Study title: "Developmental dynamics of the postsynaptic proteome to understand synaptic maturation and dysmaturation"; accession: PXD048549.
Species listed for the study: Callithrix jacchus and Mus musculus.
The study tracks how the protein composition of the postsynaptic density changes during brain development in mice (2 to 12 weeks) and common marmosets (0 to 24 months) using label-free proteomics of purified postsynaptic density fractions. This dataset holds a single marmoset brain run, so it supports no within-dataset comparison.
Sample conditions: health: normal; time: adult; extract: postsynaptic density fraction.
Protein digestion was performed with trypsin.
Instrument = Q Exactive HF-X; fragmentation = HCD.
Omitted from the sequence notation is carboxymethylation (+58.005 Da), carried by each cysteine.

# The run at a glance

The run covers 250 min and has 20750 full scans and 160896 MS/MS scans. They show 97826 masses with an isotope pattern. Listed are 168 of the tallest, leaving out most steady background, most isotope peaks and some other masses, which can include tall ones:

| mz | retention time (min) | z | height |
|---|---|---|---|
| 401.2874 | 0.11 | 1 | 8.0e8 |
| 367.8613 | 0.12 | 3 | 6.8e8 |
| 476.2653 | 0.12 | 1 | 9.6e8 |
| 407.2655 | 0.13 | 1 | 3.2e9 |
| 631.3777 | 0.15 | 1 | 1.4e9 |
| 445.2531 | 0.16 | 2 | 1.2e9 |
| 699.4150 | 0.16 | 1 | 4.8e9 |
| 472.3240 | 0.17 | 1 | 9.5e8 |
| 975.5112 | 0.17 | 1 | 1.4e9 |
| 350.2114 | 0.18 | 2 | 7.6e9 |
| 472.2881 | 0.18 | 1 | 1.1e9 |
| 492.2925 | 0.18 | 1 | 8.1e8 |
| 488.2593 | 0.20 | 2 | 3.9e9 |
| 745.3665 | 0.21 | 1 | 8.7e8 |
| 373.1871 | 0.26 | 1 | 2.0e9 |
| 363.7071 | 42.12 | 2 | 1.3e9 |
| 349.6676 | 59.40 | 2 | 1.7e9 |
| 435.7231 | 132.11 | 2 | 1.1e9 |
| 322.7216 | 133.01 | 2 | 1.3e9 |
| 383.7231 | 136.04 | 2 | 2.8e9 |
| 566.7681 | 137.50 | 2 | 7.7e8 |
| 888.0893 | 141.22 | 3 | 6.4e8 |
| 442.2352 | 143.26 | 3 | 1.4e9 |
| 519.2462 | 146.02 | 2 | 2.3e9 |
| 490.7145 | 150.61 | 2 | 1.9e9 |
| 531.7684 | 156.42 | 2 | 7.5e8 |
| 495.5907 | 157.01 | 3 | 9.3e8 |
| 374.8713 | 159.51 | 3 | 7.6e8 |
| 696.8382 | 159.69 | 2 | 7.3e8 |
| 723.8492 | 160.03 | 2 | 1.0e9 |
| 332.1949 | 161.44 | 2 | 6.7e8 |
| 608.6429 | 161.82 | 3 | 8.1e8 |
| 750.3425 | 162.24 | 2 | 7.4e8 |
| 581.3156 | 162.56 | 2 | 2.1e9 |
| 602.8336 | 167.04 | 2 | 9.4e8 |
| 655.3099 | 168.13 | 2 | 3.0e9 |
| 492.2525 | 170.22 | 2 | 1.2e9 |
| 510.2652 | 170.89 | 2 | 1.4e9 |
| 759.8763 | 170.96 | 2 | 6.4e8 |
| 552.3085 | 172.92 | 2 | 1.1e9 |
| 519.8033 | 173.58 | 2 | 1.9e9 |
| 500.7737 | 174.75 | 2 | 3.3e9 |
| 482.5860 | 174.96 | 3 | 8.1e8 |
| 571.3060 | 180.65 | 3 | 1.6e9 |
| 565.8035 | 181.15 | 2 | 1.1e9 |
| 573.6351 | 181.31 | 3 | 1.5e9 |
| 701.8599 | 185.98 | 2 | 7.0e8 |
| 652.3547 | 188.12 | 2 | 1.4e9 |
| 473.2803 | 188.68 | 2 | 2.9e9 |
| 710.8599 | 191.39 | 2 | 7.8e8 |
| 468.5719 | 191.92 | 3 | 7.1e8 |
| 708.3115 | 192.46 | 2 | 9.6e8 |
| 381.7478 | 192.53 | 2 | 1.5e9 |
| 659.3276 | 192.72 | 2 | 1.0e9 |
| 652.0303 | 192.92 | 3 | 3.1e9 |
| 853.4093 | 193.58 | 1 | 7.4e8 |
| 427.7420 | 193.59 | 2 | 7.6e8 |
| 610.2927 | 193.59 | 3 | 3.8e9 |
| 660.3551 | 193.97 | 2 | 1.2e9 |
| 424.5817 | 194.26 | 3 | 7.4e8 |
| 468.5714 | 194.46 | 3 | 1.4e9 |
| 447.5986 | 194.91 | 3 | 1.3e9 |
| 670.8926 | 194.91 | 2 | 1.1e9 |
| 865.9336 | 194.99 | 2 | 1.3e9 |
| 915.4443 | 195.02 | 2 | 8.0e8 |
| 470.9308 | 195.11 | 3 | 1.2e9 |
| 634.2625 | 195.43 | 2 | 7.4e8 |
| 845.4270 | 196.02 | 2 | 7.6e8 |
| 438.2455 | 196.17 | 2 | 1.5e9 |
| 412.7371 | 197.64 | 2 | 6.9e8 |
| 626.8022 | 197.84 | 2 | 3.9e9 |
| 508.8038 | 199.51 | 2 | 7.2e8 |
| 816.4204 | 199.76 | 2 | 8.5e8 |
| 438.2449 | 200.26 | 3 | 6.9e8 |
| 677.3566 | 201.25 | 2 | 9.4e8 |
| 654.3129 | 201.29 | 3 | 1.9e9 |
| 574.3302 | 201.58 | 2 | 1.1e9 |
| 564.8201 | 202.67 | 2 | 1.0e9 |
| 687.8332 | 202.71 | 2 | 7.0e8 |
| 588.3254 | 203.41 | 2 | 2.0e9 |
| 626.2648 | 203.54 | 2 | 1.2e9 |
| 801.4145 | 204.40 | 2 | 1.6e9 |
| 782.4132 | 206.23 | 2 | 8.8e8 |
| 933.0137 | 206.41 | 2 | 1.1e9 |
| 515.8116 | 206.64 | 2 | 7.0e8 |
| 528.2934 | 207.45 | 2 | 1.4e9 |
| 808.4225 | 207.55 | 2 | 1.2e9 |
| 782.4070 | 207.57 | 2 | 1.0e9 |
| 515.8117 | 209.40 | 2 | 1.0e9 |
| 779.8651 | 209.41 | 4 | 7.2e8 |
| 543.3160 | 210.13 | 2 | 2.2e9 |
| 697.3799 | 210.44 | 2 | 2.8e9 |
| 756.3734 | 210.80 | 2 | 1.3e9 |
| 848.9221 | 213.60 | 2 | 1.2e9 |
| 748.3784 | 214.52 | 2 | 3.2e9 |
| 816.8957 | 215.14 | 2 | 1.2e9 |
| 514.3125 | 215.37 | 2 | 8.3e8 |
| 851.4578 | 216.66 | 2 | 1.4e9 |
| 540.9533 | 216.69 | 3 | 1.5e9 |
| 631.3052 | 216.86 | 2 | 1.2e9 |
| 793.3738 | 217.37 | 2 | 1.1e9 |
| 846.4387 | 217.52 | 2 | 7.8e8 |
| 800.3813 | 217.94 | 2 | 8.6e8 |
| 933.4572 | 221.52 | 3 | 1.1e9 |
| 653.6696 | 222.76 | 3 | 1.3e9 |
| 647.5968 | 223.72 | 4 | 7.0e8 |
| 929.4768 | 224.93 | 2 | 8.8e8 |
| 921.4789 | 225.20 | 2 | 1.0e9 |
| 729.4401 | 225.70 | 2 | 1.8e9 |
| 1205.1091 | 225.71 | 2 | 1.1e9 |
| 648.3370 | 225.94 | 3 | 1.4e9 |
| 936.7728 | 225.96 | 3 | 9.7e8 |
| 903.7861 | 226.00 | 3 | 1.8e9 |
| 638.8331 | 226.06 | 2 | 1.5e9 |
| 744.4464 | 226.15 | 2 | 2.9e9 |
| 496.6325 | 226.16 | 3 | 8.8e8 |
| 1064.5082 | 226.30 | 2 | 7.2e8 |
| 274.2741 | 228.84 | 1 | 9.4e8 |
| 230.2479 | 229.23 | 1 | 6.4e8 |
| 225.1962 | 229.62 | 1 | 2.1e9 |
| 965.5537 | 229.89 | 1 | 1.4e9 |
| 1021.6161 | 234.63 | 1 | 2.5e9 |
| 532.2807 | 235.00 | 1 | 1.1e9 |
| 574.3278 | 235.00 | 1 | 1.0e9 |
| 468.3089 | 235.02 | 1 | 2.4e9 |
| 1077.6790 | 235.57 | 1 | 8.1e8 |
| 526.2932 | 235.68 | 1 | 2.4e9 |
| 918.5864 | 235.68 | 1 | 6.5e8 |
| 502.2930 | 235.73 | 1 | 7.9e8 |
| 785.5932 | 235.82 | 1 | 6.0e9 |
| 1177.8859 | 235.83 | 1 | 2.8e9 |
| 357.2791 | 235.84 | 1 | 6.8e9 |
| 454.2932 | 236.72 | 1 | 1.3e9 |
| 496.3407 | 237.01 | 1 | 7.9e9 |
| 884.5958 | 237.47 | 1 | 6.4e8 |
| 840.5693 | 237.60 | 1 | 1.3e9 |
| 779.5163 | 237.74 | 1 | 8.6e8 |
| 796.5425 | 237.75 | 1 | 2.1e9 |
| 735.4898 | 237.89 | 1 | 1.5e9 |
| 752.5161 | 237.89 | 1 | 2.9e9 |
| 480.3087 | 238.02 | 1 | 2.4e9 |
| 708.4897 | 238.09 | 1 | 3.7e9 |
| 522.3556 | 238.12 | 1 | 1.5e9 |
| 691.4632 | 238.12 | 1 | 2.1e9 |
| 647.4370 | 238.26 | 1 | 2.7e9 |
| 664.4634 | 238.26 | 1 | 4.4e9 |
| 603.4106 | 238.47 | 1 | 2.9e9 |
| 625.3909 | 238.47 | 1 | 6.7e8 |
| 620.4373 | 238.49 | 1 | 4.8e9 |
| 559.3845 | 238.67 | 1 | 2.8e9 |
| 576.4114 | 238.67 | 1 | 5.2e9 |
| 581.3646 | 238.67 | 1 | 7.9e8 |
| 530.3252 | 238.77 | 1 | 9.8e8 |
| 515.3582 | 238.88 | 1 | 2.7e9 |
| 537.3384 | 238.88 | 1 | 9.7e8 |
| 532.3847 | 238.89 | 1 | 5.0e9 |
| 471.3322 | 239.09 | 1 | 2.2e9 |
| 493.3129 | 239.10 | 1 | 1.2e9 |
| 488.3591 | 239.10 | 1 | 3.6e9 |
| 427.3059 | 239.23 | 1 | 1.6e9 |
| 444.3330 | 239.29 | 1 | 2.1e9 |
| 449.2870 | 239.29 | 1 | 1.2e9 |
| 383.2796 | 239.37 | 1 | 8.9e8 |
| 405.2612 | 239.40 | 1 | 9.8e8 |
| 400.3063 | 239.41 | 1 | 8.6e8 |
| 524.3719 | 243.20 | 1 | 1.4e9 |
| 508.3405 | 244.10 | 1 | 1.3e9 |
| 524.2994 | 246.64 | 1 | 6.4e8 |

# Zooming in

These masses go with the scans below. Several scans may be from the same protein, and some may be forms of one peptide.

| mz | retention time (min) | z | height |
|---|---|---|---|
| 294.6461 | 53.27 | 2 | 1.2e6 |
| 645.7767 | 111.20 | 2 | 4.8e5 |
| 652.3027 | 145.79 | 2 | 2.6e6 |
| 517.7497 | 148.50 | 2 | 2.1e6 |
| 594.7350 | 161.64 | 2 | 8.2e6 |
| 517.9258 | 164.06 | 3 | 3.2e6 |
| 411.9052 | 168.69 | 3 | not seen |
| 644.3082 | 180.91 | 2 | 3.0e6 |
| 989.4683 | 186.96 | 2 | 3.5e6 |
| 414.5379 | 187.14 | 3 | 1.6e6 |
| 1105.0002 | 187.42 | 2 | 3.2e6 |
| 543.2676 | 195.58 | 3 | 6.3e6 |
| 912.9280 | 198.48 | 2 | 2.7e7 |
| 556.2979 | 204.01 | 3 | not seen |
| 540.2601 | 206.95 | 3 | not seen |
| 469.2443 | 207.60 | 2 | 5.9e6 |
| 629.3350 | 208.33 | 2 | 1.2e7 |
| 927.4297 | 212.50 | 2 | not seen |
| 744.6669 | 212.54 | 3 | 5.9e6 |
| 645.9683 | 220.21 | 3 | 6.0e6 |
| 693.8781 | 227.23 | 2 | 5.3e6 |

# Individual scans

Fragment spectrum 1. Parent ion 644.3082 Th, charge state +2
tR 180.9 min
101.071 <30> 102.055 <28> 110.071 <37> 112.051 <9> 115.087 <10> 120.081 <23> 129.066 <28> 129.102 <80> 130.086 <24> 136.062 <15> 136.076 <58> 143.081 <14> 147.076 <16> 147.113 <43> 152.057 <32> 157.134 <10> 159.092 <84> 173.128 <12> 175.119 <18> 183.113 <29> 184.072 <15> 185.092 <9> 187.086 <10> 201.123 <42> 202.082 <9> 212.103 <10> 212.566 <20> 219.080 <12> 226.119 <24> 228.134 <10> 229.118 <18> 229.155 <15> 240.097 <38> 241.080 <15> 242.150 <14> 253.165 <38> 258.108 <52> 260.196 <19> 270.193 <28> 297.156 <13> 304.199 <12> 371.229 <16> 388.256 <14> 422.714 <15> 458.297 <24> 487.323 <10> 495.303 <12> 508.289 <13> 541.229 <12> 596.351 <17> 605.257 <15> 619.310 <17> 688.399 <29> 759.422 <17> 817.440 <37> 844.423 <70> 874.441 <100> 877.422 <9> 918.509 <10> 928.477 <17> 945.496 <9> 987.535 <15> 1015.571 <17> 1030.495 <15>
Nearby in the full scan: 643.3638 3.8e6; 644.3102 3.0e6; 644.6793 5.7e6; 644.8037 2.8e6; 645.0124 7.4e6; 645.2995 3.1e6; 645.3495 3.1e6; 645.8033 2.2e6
Peaks accounted for:
- 147.113: y(1) +K
- 260.196: y(2) +I
- 458.297: y(4) +PT
- 619.310: y(5) +C
- 844.423: y(7) +PQ
- 422.714: y(7)^2+
- 1030.495: y(8) +W
- 258.108: b(2) +EQ
- 129.102: y(1)-H2O
- 130.086: y(1)-NH3
- 240.097: b(2)-H2O
- 241.080: b(2)-NH3
- 102.055: a(1)
- 101.071: immonium Q
- 159.092: immonium W
Top candidate: EQWPQCPTIK (99%)

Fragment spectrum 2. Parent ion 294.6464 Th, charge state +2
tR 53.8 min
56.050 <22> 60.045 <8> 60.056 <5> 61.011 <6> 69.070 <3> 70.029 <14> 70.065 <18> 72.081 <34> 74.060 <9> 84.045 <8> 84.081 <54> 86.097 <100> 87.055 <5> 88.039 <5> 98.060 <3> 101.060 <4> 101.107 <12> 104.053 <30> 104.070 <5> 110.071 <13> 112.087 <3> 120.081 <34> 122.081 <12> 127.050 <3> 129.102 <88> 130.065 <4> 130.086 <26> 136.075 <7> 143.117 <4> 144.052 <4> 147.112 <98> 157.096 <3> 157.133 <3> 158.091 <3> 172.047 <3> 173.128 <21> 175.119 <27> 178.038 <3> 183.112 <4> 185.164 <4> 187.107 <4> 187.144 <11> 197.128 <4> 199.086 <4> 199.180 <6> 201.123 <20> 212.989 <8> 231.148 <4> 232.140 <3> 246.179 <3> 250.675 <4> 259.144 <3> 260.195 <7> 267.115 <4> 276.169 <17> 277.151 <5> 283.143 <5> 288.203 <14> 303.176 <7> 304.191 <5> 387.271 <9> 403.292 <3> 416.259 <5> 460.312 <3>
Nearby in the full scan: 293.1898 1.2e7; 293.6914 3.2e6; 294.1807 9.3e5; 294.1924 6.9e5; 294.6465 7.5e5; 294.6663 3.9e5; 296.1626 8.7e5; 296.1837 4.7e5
Peaks accounted for: none made
Top candidate: unknown

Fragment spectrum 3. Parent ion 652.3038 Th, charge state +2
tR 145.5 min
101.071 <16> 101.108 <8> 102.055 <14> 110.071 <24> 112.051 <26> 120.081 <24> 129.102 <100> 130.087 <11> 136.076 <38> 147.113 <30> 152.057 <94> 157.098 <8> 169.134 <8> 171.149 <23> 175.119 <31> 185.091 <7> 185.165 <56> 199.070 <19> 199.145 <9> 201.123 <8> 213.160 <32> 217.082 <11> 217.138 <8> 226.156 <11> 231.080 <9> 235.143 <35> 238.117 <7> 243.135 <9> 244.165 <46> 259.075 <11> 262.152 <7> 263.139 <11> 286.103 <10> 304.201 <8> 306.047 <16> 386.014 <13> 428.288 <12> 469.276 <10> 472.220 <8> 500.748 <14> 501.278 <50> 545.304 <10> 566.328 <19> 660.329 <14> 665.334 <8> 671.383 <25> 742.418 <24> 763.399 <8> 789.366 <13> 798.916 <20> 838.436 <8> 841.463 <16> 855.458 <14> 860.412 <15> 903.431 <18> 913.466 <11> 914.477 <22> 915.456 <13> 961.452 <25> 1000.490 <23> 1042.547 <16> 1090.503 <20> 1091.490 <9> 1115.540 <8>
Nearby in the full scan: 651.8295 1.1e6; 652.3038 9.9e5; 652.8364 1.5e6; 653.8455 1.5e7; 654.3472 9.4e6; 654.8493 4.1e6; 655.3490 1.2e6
Peaks accounted for:
- 175.119: y(1) +R
- 262.152: y(2) +S
- 501.278: y(5) +PAA
- 671.383: y(7) +GL
- 742.418: y(8) +A
- 903.431: y(9) +C
- 1000.490: y(10) +P
- 500.748: y(10)^2+
- 217.082: b(2) +DT
- 199.070: b(2)-H2O
- 286.103: b(3)-H2O
Top candidate: DTSPCAGLPAASR (99%)

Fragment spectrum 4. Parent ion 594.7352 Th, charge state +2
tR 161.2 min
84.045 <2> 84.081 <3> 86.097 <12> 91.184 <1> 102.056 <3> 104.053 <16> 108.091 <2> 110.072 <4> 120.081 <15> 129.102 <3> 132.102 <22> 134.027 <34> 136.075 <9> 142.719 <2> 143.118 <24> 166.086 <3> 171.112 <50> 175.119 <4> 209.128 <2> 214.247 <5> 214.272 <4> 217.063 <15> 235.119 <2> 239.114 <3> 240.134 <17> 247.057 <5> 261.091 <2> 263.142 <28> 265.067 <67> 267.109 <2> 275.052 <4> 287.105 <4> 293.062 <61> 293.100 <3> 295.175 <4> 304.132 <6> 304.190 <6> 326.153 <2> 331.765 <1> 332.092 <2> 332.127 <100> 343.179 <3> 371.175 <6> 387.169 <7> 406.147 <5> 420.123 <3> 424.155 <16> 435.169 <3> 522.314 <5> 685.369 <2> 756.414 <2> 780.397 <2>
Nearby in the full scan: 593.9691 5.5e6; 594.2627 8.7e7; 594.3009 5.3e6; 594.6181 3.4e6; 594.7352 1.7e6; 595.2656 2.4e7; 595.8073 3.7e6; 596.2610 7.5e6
Peaks accounted for: none made
Top candidate: no confident match

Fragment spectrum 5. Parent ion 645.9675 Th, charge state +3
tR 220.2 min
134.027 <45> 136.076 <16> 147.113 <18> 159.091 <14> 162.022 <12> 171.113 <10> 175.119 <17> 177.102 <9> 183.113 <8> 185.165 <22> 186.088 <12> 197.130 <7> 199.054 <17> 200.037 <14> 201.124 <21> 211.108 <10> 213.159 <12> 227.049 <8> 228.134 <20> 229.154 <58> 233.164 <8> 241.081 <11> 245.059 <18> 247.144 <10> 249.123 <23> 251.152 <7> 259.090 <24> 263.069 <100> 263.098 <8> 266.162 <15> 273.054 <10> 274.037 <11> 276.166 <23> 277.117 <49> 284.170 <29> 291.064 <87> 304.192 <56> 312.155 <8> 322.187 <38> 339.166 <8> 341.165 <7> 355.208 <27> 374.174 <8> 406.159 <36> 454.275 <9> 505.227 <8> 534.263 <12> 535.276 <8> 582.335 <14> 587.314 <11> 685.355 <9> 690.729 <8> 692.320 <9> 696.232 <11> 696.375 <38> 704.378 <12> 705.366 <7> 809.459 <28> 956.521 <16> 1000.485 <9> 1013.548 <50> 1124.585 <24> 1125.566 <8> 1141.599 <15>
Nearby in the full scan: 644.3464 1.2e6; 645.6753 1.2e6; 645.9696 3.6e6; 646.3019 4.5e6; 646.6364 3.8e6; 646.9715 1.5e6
Peaks accounted for:
- 147.113: y(1) +K
- 284.170: y(2) +H
- 355.208: y(3) +A
- 454.275: y(4) +V
- 582.335: y(5) +Q
- 696.375: y(6) +N
- 809.459: y(7) +L
- 956.521: y(8) +F
- 1013.548: y(9) +G
- 1141.599: y(10) +Q
- 685.355: y(12)^2+ +EV
- 291.064: b(2) +CE
- 266.162: y(2)-H2O
- 1124.585: y(10)-NH3
- 273.054: b(2)-H2O
- 134.027: a(1)
- 263.069: a(2)
- 171.113: VA internal
- 186.088: QG internal
- 228.134: VQ internal
- 241.081: EE-H2O internal
- 249.123: EF-CO internal
- 259.090: EE internal
- 277.117: EF internal
- 406.159: EFE internal
- 505.227: FEEV internal
Top candidate: CEFEEVQGFLNQVAHK (99%)

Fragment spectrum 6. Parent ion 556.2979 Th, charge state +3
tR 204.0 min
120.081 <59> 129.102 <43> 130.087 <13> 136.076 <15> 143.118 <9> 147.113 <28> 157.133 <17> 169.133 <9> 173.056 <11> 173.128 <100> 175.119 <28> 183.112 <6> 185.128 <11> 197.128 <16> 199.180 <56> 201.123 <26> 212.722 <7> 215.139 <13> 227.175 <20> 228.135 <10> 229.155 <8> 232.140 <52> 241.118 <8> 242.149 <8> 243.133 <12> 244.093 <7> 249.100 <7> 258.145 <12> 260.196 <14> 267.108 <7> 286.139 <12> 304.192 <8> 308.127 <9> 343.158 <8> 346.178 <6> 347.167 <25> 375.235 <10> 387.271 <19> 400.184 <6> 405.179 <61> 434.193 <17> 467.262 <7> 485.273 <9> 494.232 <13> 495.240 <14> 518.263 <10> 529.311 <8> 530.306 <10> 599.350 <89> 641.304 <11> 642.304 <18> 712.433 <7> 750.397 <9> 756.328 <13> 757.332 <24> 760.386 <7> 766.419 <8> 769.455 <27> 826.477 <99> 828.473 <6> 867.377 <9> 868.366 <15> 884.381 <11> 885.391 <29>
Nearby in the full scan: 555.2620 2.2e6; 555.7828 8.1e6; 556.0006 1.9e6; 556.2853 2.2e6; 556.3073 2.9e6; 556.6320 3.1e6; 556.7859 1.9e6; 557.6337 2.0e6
Peaks accounted for:
- 147.113: y(1) +K
- 308.127: y(2) +C
- 405.179: y(3) +P
- 518.263: y(4) +L
- 760.386: y(6) +EL
- 185.128: b(2) +IA
- 129.102: y(1)-H2O
- 130.087: y(1)-NH3
- 157.133: a(2)
Top candidate: IATGHSIVQELLPCK (90%)
Looks chimeric with: DGLGGLPDIVR, 2+, precursor 556.31. Ions: b(2) 173.056, y(1) 175.119, b(3) 286.139, b(4) 343.158, y(3) 387.271, b(5) 400.184, y(5) 599.350, y(6) 712.433, y(7) 769.455, y(8) 826.477

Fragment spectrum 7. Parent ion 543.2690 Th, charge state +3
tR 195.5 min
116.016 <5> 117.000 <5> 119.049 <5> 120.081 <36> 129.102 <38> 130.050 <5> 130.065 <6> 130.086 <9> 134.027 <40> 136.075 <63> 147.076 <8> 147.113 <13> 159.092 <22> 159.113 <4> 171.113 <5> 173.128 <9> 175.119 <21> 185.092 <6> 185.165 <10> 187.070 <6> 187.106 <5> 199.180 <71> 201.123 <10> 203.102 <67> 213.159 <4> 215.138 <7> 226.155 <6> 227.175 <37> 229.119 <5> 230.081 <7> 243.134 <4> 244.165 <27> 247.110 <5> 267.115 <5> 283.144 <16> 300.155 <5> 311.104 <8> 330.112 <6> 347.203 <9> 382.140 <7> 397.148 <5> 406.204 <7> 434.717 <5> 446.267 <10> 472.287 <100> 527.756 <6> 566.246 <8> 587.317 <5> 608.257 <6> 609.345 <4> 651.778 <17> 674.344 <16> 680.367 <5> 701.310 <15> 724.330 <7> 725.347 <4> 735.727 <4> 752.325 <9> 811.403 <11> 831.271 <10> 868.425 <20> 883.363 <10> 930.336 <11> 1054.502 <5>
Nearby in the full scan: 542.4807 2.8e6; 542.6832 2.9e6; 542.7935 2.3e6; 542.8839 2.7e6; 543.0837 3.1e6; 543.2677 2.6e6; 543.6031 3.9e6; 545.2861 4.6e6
Peaks accounted for:
- 175.119: y(1) +R
- 472.287: y(4) +PSI
- 587.317: y(5) +D
- 674.344: y(6) +S
- 811.403: y(7) +H
- 406.204: y(7)^2+
- 868.425: y(8) +G
- 434.717: y(8)^2+
- 1054.502: y(9) +W
- 527.756: y(9)^2+
- 608.257: y(10)^2+ +C
- 651.778: y(11)^2+ +S
- 701.310: y(12)^2+ +V
- 227.175: b(2) +LL
- 199.180: a(2)
- 397.148: GHSD internal
- 159.092: immonium W
Top candidate: LLVSCWGHSDPSIR (99%)

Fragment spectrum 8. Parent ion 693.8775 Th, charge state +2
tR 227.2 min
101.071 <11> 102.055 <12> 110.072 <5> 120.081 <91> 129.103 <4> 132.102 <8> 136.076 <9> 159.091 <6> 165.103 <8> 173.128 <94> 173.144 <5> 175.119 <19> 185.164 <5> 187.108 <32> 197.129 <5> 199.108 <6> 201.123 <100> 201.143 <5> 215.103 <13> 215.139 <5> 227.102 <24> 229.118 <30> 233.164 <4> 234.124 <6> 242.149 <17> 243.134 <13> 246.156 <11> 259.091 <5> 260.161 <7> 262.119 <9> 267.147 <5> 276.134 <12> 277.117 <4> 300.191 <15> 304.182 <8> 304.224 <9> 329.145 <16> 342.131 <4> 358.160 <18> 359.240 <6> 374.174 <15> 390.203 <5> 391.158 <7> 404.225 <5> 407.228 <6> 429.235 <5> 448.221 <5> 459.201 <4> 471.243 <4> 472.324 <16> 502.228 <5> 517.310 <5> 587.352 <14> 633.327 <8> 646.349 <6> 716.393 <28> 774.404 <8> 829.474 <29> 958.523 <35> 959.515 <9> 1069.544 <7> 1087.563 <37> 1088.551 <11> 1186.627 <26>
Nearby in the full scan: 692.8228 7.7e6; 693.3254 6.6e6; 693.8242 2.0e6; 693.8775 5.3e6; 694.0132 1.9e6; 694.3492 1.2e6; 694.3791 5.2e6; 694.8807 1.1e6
Peaks accounted for:
- 175.119: y(1) +R
- 246.156: y(2) +A
- 359.240: y(3) +I
- 472.324: y(4) +L
- 587.352: y(5) +D
- 716.393: y(6) +E
- 829.474: y(7) +I
- 958.523: y(8) +E
- 1087.563: y(9) +E
- 1186.627: y(10) +V
- 201.123: b(2) +SI
- 300.191: b(3) +V
- 429.235: b(4) +E
- 1069.544: y(9)-H2O
- 173.128: a(2)
- 215.139: EI-CO internal
- 229.118: VE internal
- 243.134: EI internal
- 259.091: EE internal
- 358.160: VEE internal
- 471.243: IVEE internal
- 102.055: immonium E
Top candidate: SIVEEIEDLIAR (99%)

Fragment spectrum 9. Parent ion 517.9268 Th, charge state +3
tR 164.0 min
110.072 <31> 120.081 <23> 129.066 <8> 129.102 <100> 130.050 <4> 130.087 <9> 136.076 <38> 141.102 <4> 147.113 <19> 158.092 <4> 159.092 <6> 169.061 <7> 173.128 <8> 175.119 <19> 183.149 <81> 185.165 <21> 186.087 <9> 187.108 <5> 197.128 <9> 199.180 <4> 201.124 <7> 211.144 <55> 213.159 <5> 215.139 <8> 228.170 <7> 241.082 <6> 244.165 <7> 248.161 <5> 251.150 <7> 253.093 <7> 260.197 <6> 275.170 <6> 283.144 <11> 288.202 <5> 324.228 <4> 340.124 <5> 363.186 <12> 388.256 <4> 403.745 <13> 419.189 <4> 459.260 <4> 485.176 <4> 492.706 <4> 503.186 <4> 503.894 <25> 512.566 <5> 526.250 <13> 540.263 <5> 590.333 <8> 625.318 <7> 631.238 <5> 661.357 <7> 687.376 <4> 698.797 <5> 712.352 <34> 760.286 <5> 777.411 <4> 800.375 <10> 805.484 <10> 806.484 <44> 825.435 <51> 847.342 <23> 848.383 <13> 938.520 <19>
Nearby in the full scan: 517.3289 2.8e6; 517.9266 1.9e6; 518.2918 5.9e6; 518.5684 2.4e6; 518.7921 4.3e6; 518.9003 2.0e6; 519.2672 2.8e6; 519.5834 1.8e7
Peaks accounted for:
- 175.119: y(1) +R
- 419.189: y(3) +ED
- 847.342: y(7)
- 492.706: y(8)^2+ +H
- 213.159: b(2) +LV
- 158.092: y(1)-NH3
- 185.165: a(2)
- 110.072: immonium H
Top candidate: LVELIHPSEDEDR (90%)

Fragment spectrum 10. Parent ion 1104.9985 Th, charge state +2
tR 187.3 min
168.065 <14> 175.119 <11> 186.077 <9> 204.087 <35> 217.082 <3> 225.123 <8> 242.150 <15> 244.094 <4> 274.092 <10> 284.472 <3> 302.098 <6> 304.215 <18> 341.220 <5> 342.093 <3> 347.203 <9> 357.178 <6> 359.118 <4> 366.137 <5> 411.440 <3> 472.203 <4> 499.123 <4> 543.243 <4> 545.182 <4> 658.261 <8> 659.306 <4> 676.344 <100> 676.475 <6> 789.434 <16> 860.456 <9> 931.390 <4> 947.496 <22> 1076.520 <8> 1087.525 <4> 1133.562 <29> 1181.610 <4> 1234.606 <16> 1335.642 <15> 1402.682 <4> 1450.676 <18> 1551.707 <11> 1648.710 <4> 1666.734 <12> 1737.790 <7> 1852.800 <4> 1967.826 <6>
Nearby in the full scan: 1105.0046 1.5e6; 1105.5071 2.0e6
Peaks accounted for:
- 175.119: y(1) +R
- 347.203: y(3) +TA
- 676.344: y(6) +PTM
- 789.434: y(7) +L
- 860.456: y(8) +A
- 947.496: y(9) +S
- 1076.520: y(10) +E
- 1133.562: y(11) +G
- 1234.606: y(12) +T
- 1335.642: y(13) +T
- 1450.676: y(14) +D
- 1551.707: y(15) +T
- 1666.734: y(16) +D
- 1737.790: y(17) +A
- 1852.800: y(18) +D
- 1967.826: y(19) +D
- 242.150: b(2) +LQ
- 357.178: b(3) +D
- 472.203: b(4) +D
- 543.243: b(5) +A
- 658.261: b(6) +D
- 659.306: y(6)-NH3
- 225.123: b(2)-NH3
- 217.082: DT internal
- 244.094: QD internal
- 302.098: DDA internal
- 359.118: QDD internal
Top candidate: LQDDADTDTTGESALPTMTAR (99%)

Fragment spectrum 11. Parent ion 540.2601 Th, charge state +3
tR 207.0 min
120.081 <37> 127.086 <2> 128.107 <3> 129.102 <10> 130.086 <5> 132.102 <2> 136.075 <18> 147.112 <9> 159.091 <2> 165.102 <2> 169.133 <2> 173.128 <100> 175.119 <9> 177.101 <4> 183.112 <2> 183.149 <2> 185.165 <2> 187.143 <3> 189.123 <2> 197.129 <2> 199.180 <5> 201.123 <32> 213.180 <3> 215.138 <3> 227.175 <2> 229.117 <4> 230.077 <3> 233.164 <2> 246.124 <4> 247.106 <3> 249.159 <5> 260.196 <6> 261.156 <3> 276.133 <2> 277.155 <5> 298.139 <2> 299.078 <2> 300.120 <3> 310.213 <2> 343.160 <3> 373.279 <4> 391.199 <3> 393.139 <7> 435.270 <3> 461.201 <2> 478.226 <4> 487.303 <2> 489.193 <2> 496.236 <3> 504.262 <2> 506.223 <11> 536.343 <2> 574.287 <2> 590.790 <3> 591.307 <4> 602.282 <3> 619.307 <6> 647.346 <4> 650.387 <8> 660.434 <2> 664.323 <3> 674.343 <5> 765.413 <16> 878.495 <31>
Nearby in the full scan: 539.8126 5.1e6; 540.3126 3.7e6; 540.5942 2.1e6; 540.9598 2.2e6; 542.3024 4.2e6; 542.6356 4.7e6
Peaks accounted for:
- 175.119: y(1) +R
- 435.270: y(3) +IF
- 647.346: y(5) +PD
- 590.790: y(9)^2+
- 664.323: y(10)^2+ +F
- 120.081: immonium F
- 136.075: immonium Y
Top candidate: QYFFDRDPDIFR (60%); or AEKSSGEQQQNGDLK (10%); or something unlisted (30%)
Different peptides fit this precursor.

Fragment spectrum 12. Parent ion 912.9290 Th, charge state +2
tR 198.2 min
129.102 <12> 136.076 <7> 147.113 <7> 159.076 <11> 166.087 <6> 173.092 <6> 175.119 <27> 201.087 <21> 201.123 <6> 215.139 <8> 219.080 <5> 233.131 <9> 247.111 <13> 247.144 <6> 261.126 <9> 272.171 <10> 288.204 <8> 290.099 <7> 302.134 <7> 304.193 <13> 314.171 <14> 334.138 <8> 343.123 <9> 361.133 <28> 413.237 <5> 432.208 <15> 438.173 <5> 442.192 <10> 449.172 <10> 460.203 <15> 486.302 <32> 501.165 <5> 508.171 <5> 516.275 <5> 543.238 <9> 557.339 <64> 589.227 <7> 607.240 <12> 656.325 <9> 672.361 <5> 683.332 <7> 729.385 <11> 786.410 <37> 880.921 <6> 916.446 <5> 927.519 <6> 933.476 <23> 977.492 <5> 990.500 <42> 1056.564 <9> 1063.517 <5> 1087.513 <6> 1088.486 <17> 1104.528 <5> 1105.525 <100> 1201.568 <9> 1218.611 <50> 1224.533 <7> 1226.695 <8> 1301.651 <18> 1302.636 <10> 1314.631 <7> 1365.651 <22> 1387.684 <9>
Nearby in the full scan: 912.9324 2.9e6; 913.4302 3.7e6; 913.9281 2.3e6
Peaks accounted for:
- 175.119: y(1) +R
- 288.204: y(2) +L
- 486.302: y(4) +PT
- 557.339: y(5) +A
- 672.361: y(6) +D
- 729.385: y(7) +G
- 786.410: y(8) +G
- 933.476: y(9) +F
- 990.500: y(10) +G
- 1104.528: y(11) +N
- 159.076: b(2) +AS
- 361.133: b(4) +SD
- 460.203: b(5) +V
- 607.240: b(6) +M(ox)
- 916.446: y(9)-NH3
- 1087.513: y(11)-NH3
- 343.123: b(4)-H2O
- 442.192: b(5)-H2O
- 543.238: b(6)-CH4SO
- 589.227: b(6)-H2O
- 656.325: b(7)-CH4SO
- 432.208: a(5)
- 290.099: SSD internal
- 302.134: SDV internal
- 449.172: SDVM(ox) internal
- 1105.525: y(11) isotope
Top candidate: ASSDVM(ox)LNGFGGDAPTLR at M+1 (90%)

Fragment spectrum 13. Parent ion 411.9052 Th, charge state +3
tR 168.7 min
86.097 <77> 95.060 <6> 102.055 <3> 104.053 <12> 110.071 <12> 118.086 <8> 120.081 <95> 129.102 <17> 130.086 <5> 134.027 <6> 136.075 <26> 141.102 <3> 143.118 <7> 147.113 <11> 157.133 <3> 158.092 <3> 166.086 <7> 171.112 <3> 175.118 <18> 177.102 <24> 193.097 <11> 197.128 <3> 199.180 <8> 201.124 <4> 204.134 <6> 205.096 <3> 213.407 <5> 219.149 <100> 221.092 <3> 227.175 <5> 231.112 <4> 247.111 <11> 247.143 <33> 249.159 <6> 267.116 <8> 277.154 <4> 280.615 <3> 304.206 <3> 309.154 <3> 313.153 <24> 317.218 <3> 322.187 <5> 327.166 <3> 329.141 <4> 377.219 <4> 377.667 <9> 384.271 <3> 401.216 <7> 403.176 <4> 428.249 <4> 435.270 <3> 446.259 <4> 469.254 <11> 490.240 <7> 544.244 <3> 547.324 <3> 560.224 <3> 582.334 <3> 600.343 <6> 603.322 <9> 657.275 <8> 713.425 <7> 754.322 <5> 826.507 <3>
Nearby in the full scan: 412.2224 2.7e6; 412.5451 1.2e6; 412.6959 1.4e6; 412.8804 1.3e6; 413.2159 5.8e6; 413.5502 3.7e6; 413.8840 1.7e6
Peaks accounted for:
- 175.118: y(1) +R
- 401.216: y(3) +PE
- 600.343: y(5) +AK
- 713.425: y(6) +I
- 826.507: y(7) +I
- 158.092: y(1)-NH3
- 582.334: y(5)-H2O
- 267.116: a(2)
- 86.097: immonium L/I
- 102.055: immonium E
- 104.053: immonium M
- 136.075: immonium Y
Top candidate: MYIIIAKPER (99%)

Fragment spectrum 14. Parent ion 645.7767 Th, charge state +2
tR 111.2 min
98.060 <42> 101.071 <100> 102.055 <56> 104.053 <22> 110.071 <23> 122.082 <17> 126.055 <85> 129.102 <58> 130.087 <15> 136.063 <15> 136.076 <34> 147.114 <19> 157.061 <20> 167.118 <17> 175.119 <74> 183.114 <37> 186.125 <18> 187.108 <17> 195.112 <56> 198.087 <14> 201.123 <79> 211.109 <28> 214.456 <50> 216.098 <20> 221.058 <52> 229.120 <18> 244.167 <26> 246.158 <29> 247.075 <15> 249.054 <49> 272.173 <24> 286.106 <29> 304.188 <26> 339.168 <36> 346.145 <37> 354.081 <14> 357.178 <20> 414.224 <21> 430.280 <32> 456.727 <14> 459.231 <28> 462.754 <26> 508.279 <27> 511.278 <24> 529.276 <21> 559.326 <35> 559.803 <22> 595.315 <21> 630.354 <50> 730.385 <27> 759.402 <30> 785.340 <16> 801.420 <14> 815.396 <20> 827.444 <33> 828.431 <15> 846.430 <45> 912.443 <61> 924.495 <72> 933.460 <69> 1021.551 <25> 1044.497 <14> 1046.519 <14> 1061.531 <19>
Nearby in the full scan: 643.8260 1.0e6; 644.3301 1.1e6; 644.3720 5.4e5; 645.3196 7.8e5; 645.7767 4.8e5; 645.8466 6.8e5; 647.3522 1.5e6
Peaks accounted for:
- 147.114: y(1) +K
- 508.279: y(4) +PTY
- 595.315: y(5) +S
- 815.396: y(7) +GY
- 912.443: y(8) +P
- 456.727: y(8)^2+
- 249.054: b(2) +SC
- 129.102: y(1)-H2O
- 130.087: y(1)-NH3
- 221.058: a(2)
- 102.055: immonium E
- 136.076: immonium Y
Top candidate: SCEPGYSPTYK at M+1 (85%); or something unlisted (15%)

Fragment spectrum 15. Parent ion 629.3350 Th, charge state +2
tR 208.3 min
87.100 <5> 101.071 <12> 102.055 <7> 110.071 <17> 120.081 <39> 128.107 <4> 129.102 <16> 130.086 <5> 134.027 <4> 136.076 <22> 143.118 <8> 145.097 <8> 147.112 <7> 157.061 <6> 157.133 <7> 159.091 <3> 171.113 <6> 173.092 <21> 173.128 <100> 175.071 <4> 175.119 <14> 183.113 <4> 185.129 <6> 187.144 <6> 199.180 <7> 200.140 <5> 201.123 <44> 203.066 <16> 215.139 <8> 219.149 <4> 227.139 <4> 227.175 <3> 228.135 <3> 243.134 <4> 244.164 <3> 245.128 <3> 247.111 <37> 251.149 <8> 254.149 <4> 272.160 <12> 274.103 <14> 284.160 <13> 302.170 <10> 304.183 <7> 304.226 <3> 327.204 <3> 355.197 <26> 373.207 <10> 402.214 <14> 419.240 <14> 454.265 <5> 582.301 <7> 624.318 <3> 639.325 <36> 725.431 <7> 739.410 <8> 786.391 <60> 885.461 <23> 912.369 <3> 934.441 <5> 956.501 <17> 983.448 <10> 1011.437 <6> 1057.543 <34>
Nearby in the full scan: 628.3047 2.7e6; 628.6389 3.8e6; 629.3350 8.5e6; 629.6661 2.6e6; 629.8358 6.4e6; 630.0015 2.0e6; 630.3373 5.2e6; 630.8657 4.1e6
Peaks accounted for:
- 175.119: y(1) +R
- 419.240: y(3) +PF
- 582.301: y(4) +Y
- 639.325: y(5) +G
- 786.391: y(6) +F
- 885.461: y(7) +V
- 956.501: y(8) +A
- 1057.543: y(9) +T
- 201.123: b(2) +TV
- 302.170: b(3) +T
- 373.207: b(4) +A
- 402.214: y(3)-NH3
- 183.113: b(2)-H2O
- 284.160: b(3)-H2O
- 355.197: b(4)-H2O
- 454.265: b(5)-H2O
- 173.128: a(2)
- 143.118: AV-CO internal
- 145.097: TA-CO internal
- 171.113: AV internal
- 173.092: TA internal
- 245.128: PF internal
- 254.149: VTA-H2O internal
- 272.160: VTA internal
- 120.081: immonium F
- 136.076: immonium Y
Top candidate: TVTAVFGYPFR (99%)

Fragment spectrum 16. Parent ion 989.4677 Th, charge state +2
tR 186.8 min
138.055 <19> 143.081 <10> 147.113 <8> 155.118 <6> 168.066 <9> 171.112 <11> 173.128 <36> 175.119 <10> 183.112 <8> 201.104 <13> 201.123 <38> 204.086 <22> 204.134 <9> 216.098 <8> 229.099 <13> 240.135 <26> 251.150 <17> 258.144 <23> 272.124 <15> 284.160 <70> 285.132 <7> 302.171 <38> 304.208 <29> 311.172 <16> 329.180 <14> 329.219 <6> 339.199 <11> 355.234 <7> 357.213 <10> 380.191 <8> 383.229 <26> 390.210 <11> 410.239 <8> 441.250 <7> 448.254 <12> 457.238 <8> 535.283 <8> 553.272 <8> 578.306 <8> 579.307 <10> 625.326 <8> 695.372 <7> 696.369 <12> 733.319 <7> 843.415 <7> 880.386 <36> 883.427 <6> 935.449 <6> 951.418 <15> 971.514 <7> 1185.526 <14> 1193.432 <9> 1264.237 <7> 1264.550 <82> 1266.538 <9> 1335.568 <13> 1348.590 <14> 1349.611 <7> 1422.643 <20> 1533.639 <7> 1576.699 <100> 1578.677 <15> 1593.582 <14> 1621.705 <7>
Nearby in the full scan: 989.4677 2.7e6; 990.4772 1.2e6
Peaks accounted for:
- 147.113: y(1) +K
- 204.134: y(2) +G
- 448.254: y(4) +PF
- 535.283: y(5) +S
- 880.386: y(8) +PSC
- 951.418: y(9) +A
- 1264.550: y(12) +PSE
- 1621.705: y(16)
- 171.112: b(2) +VA
- 258.144: b(3) +S
- 357.213: b(4) +V
- 1533.639: y(15)-NH3
- 240.135: b(3)-H2O
- 339.199: b(4)-H2O
- 410.239: b(5)-H2O
- 625.326: b(7)-H2O
- 696.369: b(8)-H2O
- 329.219: a(4)
- 329.180: ASVA internal
Top candidate: VASVAQSAPSEAPSCSPFGK (99%)

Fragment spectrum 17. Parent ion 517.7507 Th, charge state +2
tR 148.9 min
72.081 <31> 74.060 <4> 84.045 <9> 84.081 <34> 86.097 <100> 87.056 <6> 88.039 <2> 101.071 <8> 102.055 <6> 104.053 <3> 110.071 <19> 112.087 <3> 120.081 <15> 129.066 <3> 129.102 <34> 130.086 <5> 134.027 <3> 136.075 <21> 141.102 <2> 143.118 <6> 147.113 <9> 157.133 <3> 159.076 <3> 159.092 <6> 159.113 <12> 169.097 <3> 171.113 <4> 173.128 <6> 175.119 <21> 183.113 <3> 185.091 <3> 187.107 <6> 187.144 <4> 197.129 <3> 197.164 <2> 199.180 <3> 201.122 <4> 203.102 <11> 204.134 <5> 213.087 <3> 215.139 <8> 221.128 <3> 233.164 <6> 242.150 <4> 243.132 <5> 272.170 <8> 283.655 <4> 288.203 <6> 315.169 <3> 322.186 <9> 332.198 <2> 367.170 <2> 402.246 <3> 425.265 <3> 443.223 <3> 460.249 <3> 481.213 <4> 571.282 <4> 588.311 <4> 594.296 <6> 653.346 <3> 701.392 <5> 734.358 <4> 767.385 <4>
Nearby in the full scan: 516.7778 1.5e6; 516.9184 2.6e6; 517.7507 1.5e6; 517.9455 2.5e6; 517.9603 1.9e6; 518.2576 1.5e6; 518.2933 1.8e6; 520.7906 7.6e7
Peaks accounted for: none made
Top candidate: not identified

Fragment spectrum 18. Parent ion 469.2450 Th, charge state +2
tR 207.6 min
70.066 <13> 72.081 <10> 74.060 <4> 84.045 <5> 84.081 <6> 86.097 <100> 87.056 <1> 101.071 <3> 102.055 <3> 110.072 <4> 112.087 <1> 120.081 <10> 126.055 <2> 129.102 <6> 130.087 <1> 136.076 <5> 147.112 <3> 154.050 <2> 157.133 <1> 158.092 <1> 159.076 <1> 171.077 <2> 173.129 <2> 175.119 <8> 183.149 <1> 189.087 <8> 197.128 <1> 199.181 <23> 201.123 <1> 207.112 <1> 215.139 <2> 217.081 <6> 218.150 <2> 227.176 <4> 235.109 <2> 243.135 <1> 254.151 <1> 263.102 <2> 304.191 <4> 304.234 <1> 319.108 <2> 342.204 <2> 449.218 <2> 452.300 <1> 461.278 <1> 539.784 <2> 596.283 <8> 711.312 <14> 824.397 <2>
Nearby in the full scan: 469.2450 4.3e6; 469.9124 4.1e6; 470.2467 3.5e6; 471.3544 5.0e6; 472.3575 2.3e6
Peaks accounted for:
- 175.119: y(1) +R
- 449.218: y(3) +LC
- 596.283: y(4) +F
- 711.312: y(5) +D
- 824.397: y(6) +L
- 227.176: b(2) +LL
- 342.204: b(3) +D
- 158.092: y(1)-NH3
- 319.108: y(2)-NH3
- 199.181: a(2)
- 235.109: DF-CO internal
- 263.102: DF internal
- 86.097: immonium L/I
- 112.087: immonium R-NH3
- 120.081: immonium F
Top candidate: LLDFLCR (95%)

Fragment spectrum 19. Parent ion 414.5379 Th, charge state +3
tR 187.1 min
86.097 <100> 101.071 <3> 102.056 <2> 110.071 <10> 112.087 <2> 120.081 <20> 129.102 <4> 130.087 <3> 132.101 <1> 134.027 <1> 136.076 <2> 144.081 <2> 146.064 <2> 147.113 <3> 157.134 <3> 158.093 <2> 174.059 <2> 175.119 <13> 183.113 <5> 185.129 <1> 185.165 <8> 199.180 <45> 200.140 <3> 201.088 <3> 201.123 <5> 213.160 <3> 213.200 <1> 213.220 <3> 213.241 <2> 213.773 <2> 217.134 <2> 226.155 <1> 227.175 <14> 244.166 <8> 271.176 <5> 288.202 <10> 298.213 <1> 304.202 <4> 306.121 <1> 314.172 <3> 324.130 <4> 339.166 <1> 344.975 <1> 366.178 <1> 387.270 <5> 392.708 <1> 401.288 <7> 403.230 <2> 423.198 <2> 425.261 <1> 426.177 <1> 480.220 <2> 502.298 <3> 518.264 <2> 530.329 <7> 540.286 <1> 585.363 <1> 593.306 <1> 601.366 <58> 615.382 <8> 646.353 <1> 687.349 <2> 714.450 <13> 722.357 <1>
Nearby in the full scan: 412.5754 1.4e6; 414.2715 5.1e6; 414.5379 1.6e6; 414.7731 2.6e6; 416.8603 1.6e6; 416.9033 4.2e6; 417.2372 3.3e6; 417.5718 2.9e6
Peaks accounted for:
- 147.113: y(1) +K
- 244.166: y(2) +P
- 518.264: y(4) +CL
- 722.357: y(6) +GF
- 324.130: b(3) +GEH
- 423.198: b(4) +V
- 129.102: y(1)-H2O
- 130.087: y(1)-NH3
- 226.155: y(2)-H2O
- 306.121: b(3)-H2O
- 366.178: EHV internal
- 86.097: immonium L/I
- 102.056: immonium E
- 110.071: immonium H
- 120.081: immonium F
Top candidate: GEHVPGFCLPK (99%)

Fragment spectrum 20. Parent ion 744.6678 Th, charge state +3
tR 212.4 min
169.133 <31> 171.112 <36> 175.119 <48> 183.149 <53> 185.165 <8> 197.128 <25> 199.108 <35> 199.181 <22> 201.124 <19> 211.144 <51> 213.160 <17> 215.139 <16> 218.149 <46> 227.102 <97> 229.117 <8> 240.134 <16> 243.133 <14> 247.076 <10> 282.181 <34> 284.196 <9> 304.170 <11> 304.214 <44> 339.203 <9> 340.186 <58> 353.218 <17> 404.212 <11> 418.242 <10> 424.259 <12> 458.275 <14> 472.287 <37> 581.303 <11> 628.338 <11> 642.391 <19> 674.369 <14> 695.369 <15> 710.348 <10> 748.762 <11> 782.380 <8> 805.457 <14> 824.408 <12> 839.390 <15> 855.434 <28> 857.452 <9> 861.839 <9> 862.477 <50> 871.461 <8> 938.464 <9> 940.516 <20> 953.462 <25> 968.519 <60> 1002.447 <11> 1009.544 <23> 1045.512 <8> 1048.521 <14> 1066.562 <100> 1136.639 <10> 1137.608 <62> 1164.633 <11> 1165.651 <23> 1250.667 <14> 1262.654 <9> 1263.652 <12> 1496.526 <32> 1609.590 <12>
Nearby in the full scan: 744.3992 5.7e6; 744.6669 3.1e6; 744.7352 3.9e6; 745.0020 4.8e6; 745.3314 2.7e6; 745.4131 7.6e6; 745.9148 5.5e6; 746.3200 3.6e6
Peaks accounted for:
- 175.119: y(1) +R
- 418.242: y(3) +KD
- 581.303: y(4) +Y
- 710.348: y(5) +E
- 839.390: y(6) +E
- 1002.447: y(7) +Y
- 1496.526: y(11)
- 748.762: y(11)^2+
- 1609.590: y(12) +I
- 861.839: y(13)^2+ +I
- 171.112: b(2) +GL
- 284.196: b(3) +I
Top candidate: GLIPEIIGDCCYEEYKDR (85%); or something unlisted (15%)

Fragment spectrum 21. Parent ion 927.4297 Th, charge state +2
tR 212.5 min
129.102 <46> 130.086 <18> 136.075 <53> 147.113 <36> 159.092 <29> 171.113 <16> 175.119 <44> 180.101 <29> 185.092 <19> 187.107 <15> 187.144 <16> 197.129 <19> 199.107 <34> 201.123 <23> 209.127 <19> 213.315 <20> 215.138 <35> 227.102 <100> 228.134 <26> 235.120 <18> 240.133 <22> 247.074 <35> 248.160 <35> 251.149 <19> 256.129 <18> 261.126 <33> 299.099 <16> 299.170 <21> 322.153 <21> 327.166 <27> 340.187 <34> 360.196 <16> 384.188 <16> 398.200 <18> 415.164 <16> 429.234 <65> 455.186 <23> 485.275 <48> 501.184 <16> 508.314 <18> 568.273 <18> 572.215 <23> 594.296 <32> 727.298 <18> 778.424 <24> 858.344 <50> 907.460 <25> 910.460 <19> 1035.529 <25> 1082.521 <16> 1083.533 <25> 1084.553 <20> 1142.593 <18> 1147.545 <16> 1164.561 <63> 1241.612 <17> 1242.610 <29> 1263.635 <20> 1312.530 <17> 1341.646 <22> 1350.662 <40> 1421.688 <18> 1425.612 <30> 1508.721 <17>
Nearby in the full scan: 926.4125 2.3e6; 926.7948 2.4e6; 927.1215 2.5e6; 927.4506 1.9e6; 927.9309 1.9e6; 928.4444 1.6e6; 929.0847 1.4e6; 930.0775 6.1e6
Peaks accounted for:
- 175.119: y(1) +R
- 594.296: y(5)
- 778.424: y(7) +AL
- 907.460: y(8) +E
- 1035.529: y(9) +Q
- 1164.561: y(10) +E
- 1263.635: y(11) +V
- 1350.662: y(12) +S
- 1421.688: y(13) +A
- 1508.721: y(14) +S
- 247.074: b(2) +MD
- 1147.545: y(10)-NH3
- 415.164: b(4)-H2O
Top candidate: MDVSASVEQEALSNAFR (90%)

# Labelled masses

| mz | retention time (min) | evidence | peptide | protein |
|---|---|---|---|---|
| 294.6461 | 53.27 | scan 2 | unknown | - |
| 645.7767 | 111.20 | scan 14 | SCEPGYSPTYK at M+1 | CTSB |
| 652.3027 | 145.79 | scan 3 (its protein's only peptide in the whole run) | DTSPCAGLPAASR | GJC2 (rests on one peptide) |
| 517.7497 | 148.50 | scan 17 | unknown | - |
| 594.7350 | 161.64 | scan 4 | unknown | - |
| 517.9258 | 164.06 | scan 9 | LVELIHPSEDEDR | PPP6R2 |
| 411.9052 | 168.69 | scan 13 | MYIIIAKPER | Grm1 |
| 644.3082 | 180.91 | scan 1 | EQWPQCPTIK | CTSB |
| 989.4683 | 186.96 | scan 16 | VASVAQSAPSEAPSCSPFGK | MPP1 |
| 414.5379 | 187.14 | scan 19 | GEHVPGFCLPK | Gcn1 |
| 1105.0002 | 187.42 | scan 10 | LQDDADTDTTGESALPTMTAR | KCND2 |
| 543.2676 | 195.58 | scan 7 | LLVSCWGHSDPSIR | PLD3 |
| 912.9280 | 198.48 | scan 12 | ASSDVM(ox)LNGFGGDAPTLR at M+1 | ANK2 |
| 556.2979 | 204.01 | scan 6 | IATGHSIVQELLPCK | SYPL1 |
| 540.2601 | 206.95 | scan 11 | QYFFDRDPDIFR (uncertain) | KCND2, if the peptide is right |
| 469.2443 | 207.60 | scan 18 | LLDFLCR | PPP6R2 |
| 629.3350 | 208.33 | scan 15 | TVTAVFGYPFR | SYPL1 |
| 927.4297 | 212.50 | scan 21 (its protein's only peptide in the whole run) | MDVSASVEQEALSNAFR | Ttbk1 (rests on one peptide) |
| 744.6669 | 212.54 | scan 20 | GLIPEIIGDCCYEEYKDR | KCND2 (or a close relative) |
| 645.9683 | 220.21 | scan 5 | CEFEEVQGFLNQVAHK | MRPL16 |
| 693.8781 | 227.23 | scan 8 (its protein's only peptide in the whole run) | SIVEEIEDLIAR | RPN2 (rests on one peptide) |

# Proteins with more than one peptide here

- Scans 1 and 14: 2 peptides of Cathepsin B (CTSB, A0A5F4W883). These scans cover residues 104-113 and 226-236 of its 383 residues.
- Scans 6 and 15: 2 peptides of Synaptophysin like 1 (SYPL1, A0A2R8N093). These scans cover residues 74-84 and 181-195 of its 273 residues.
- Scans 9 and 18: 2 peptides of Protein phosphatase 6 regulatory subunit 2 (PPP6R2, F7HX08). These scans cover residues 44-50 and 195-207 of its 965 residues.
- Scans 10 and 20: 2 peptides of A-type voltage-gated potassium channel KCND2 (KCND2, U3CD42). These scans cover residues 123-140 and 148-168 of its 630 residues. 1 of the peptides could also come from a close relative. Scan 11 may belong here too.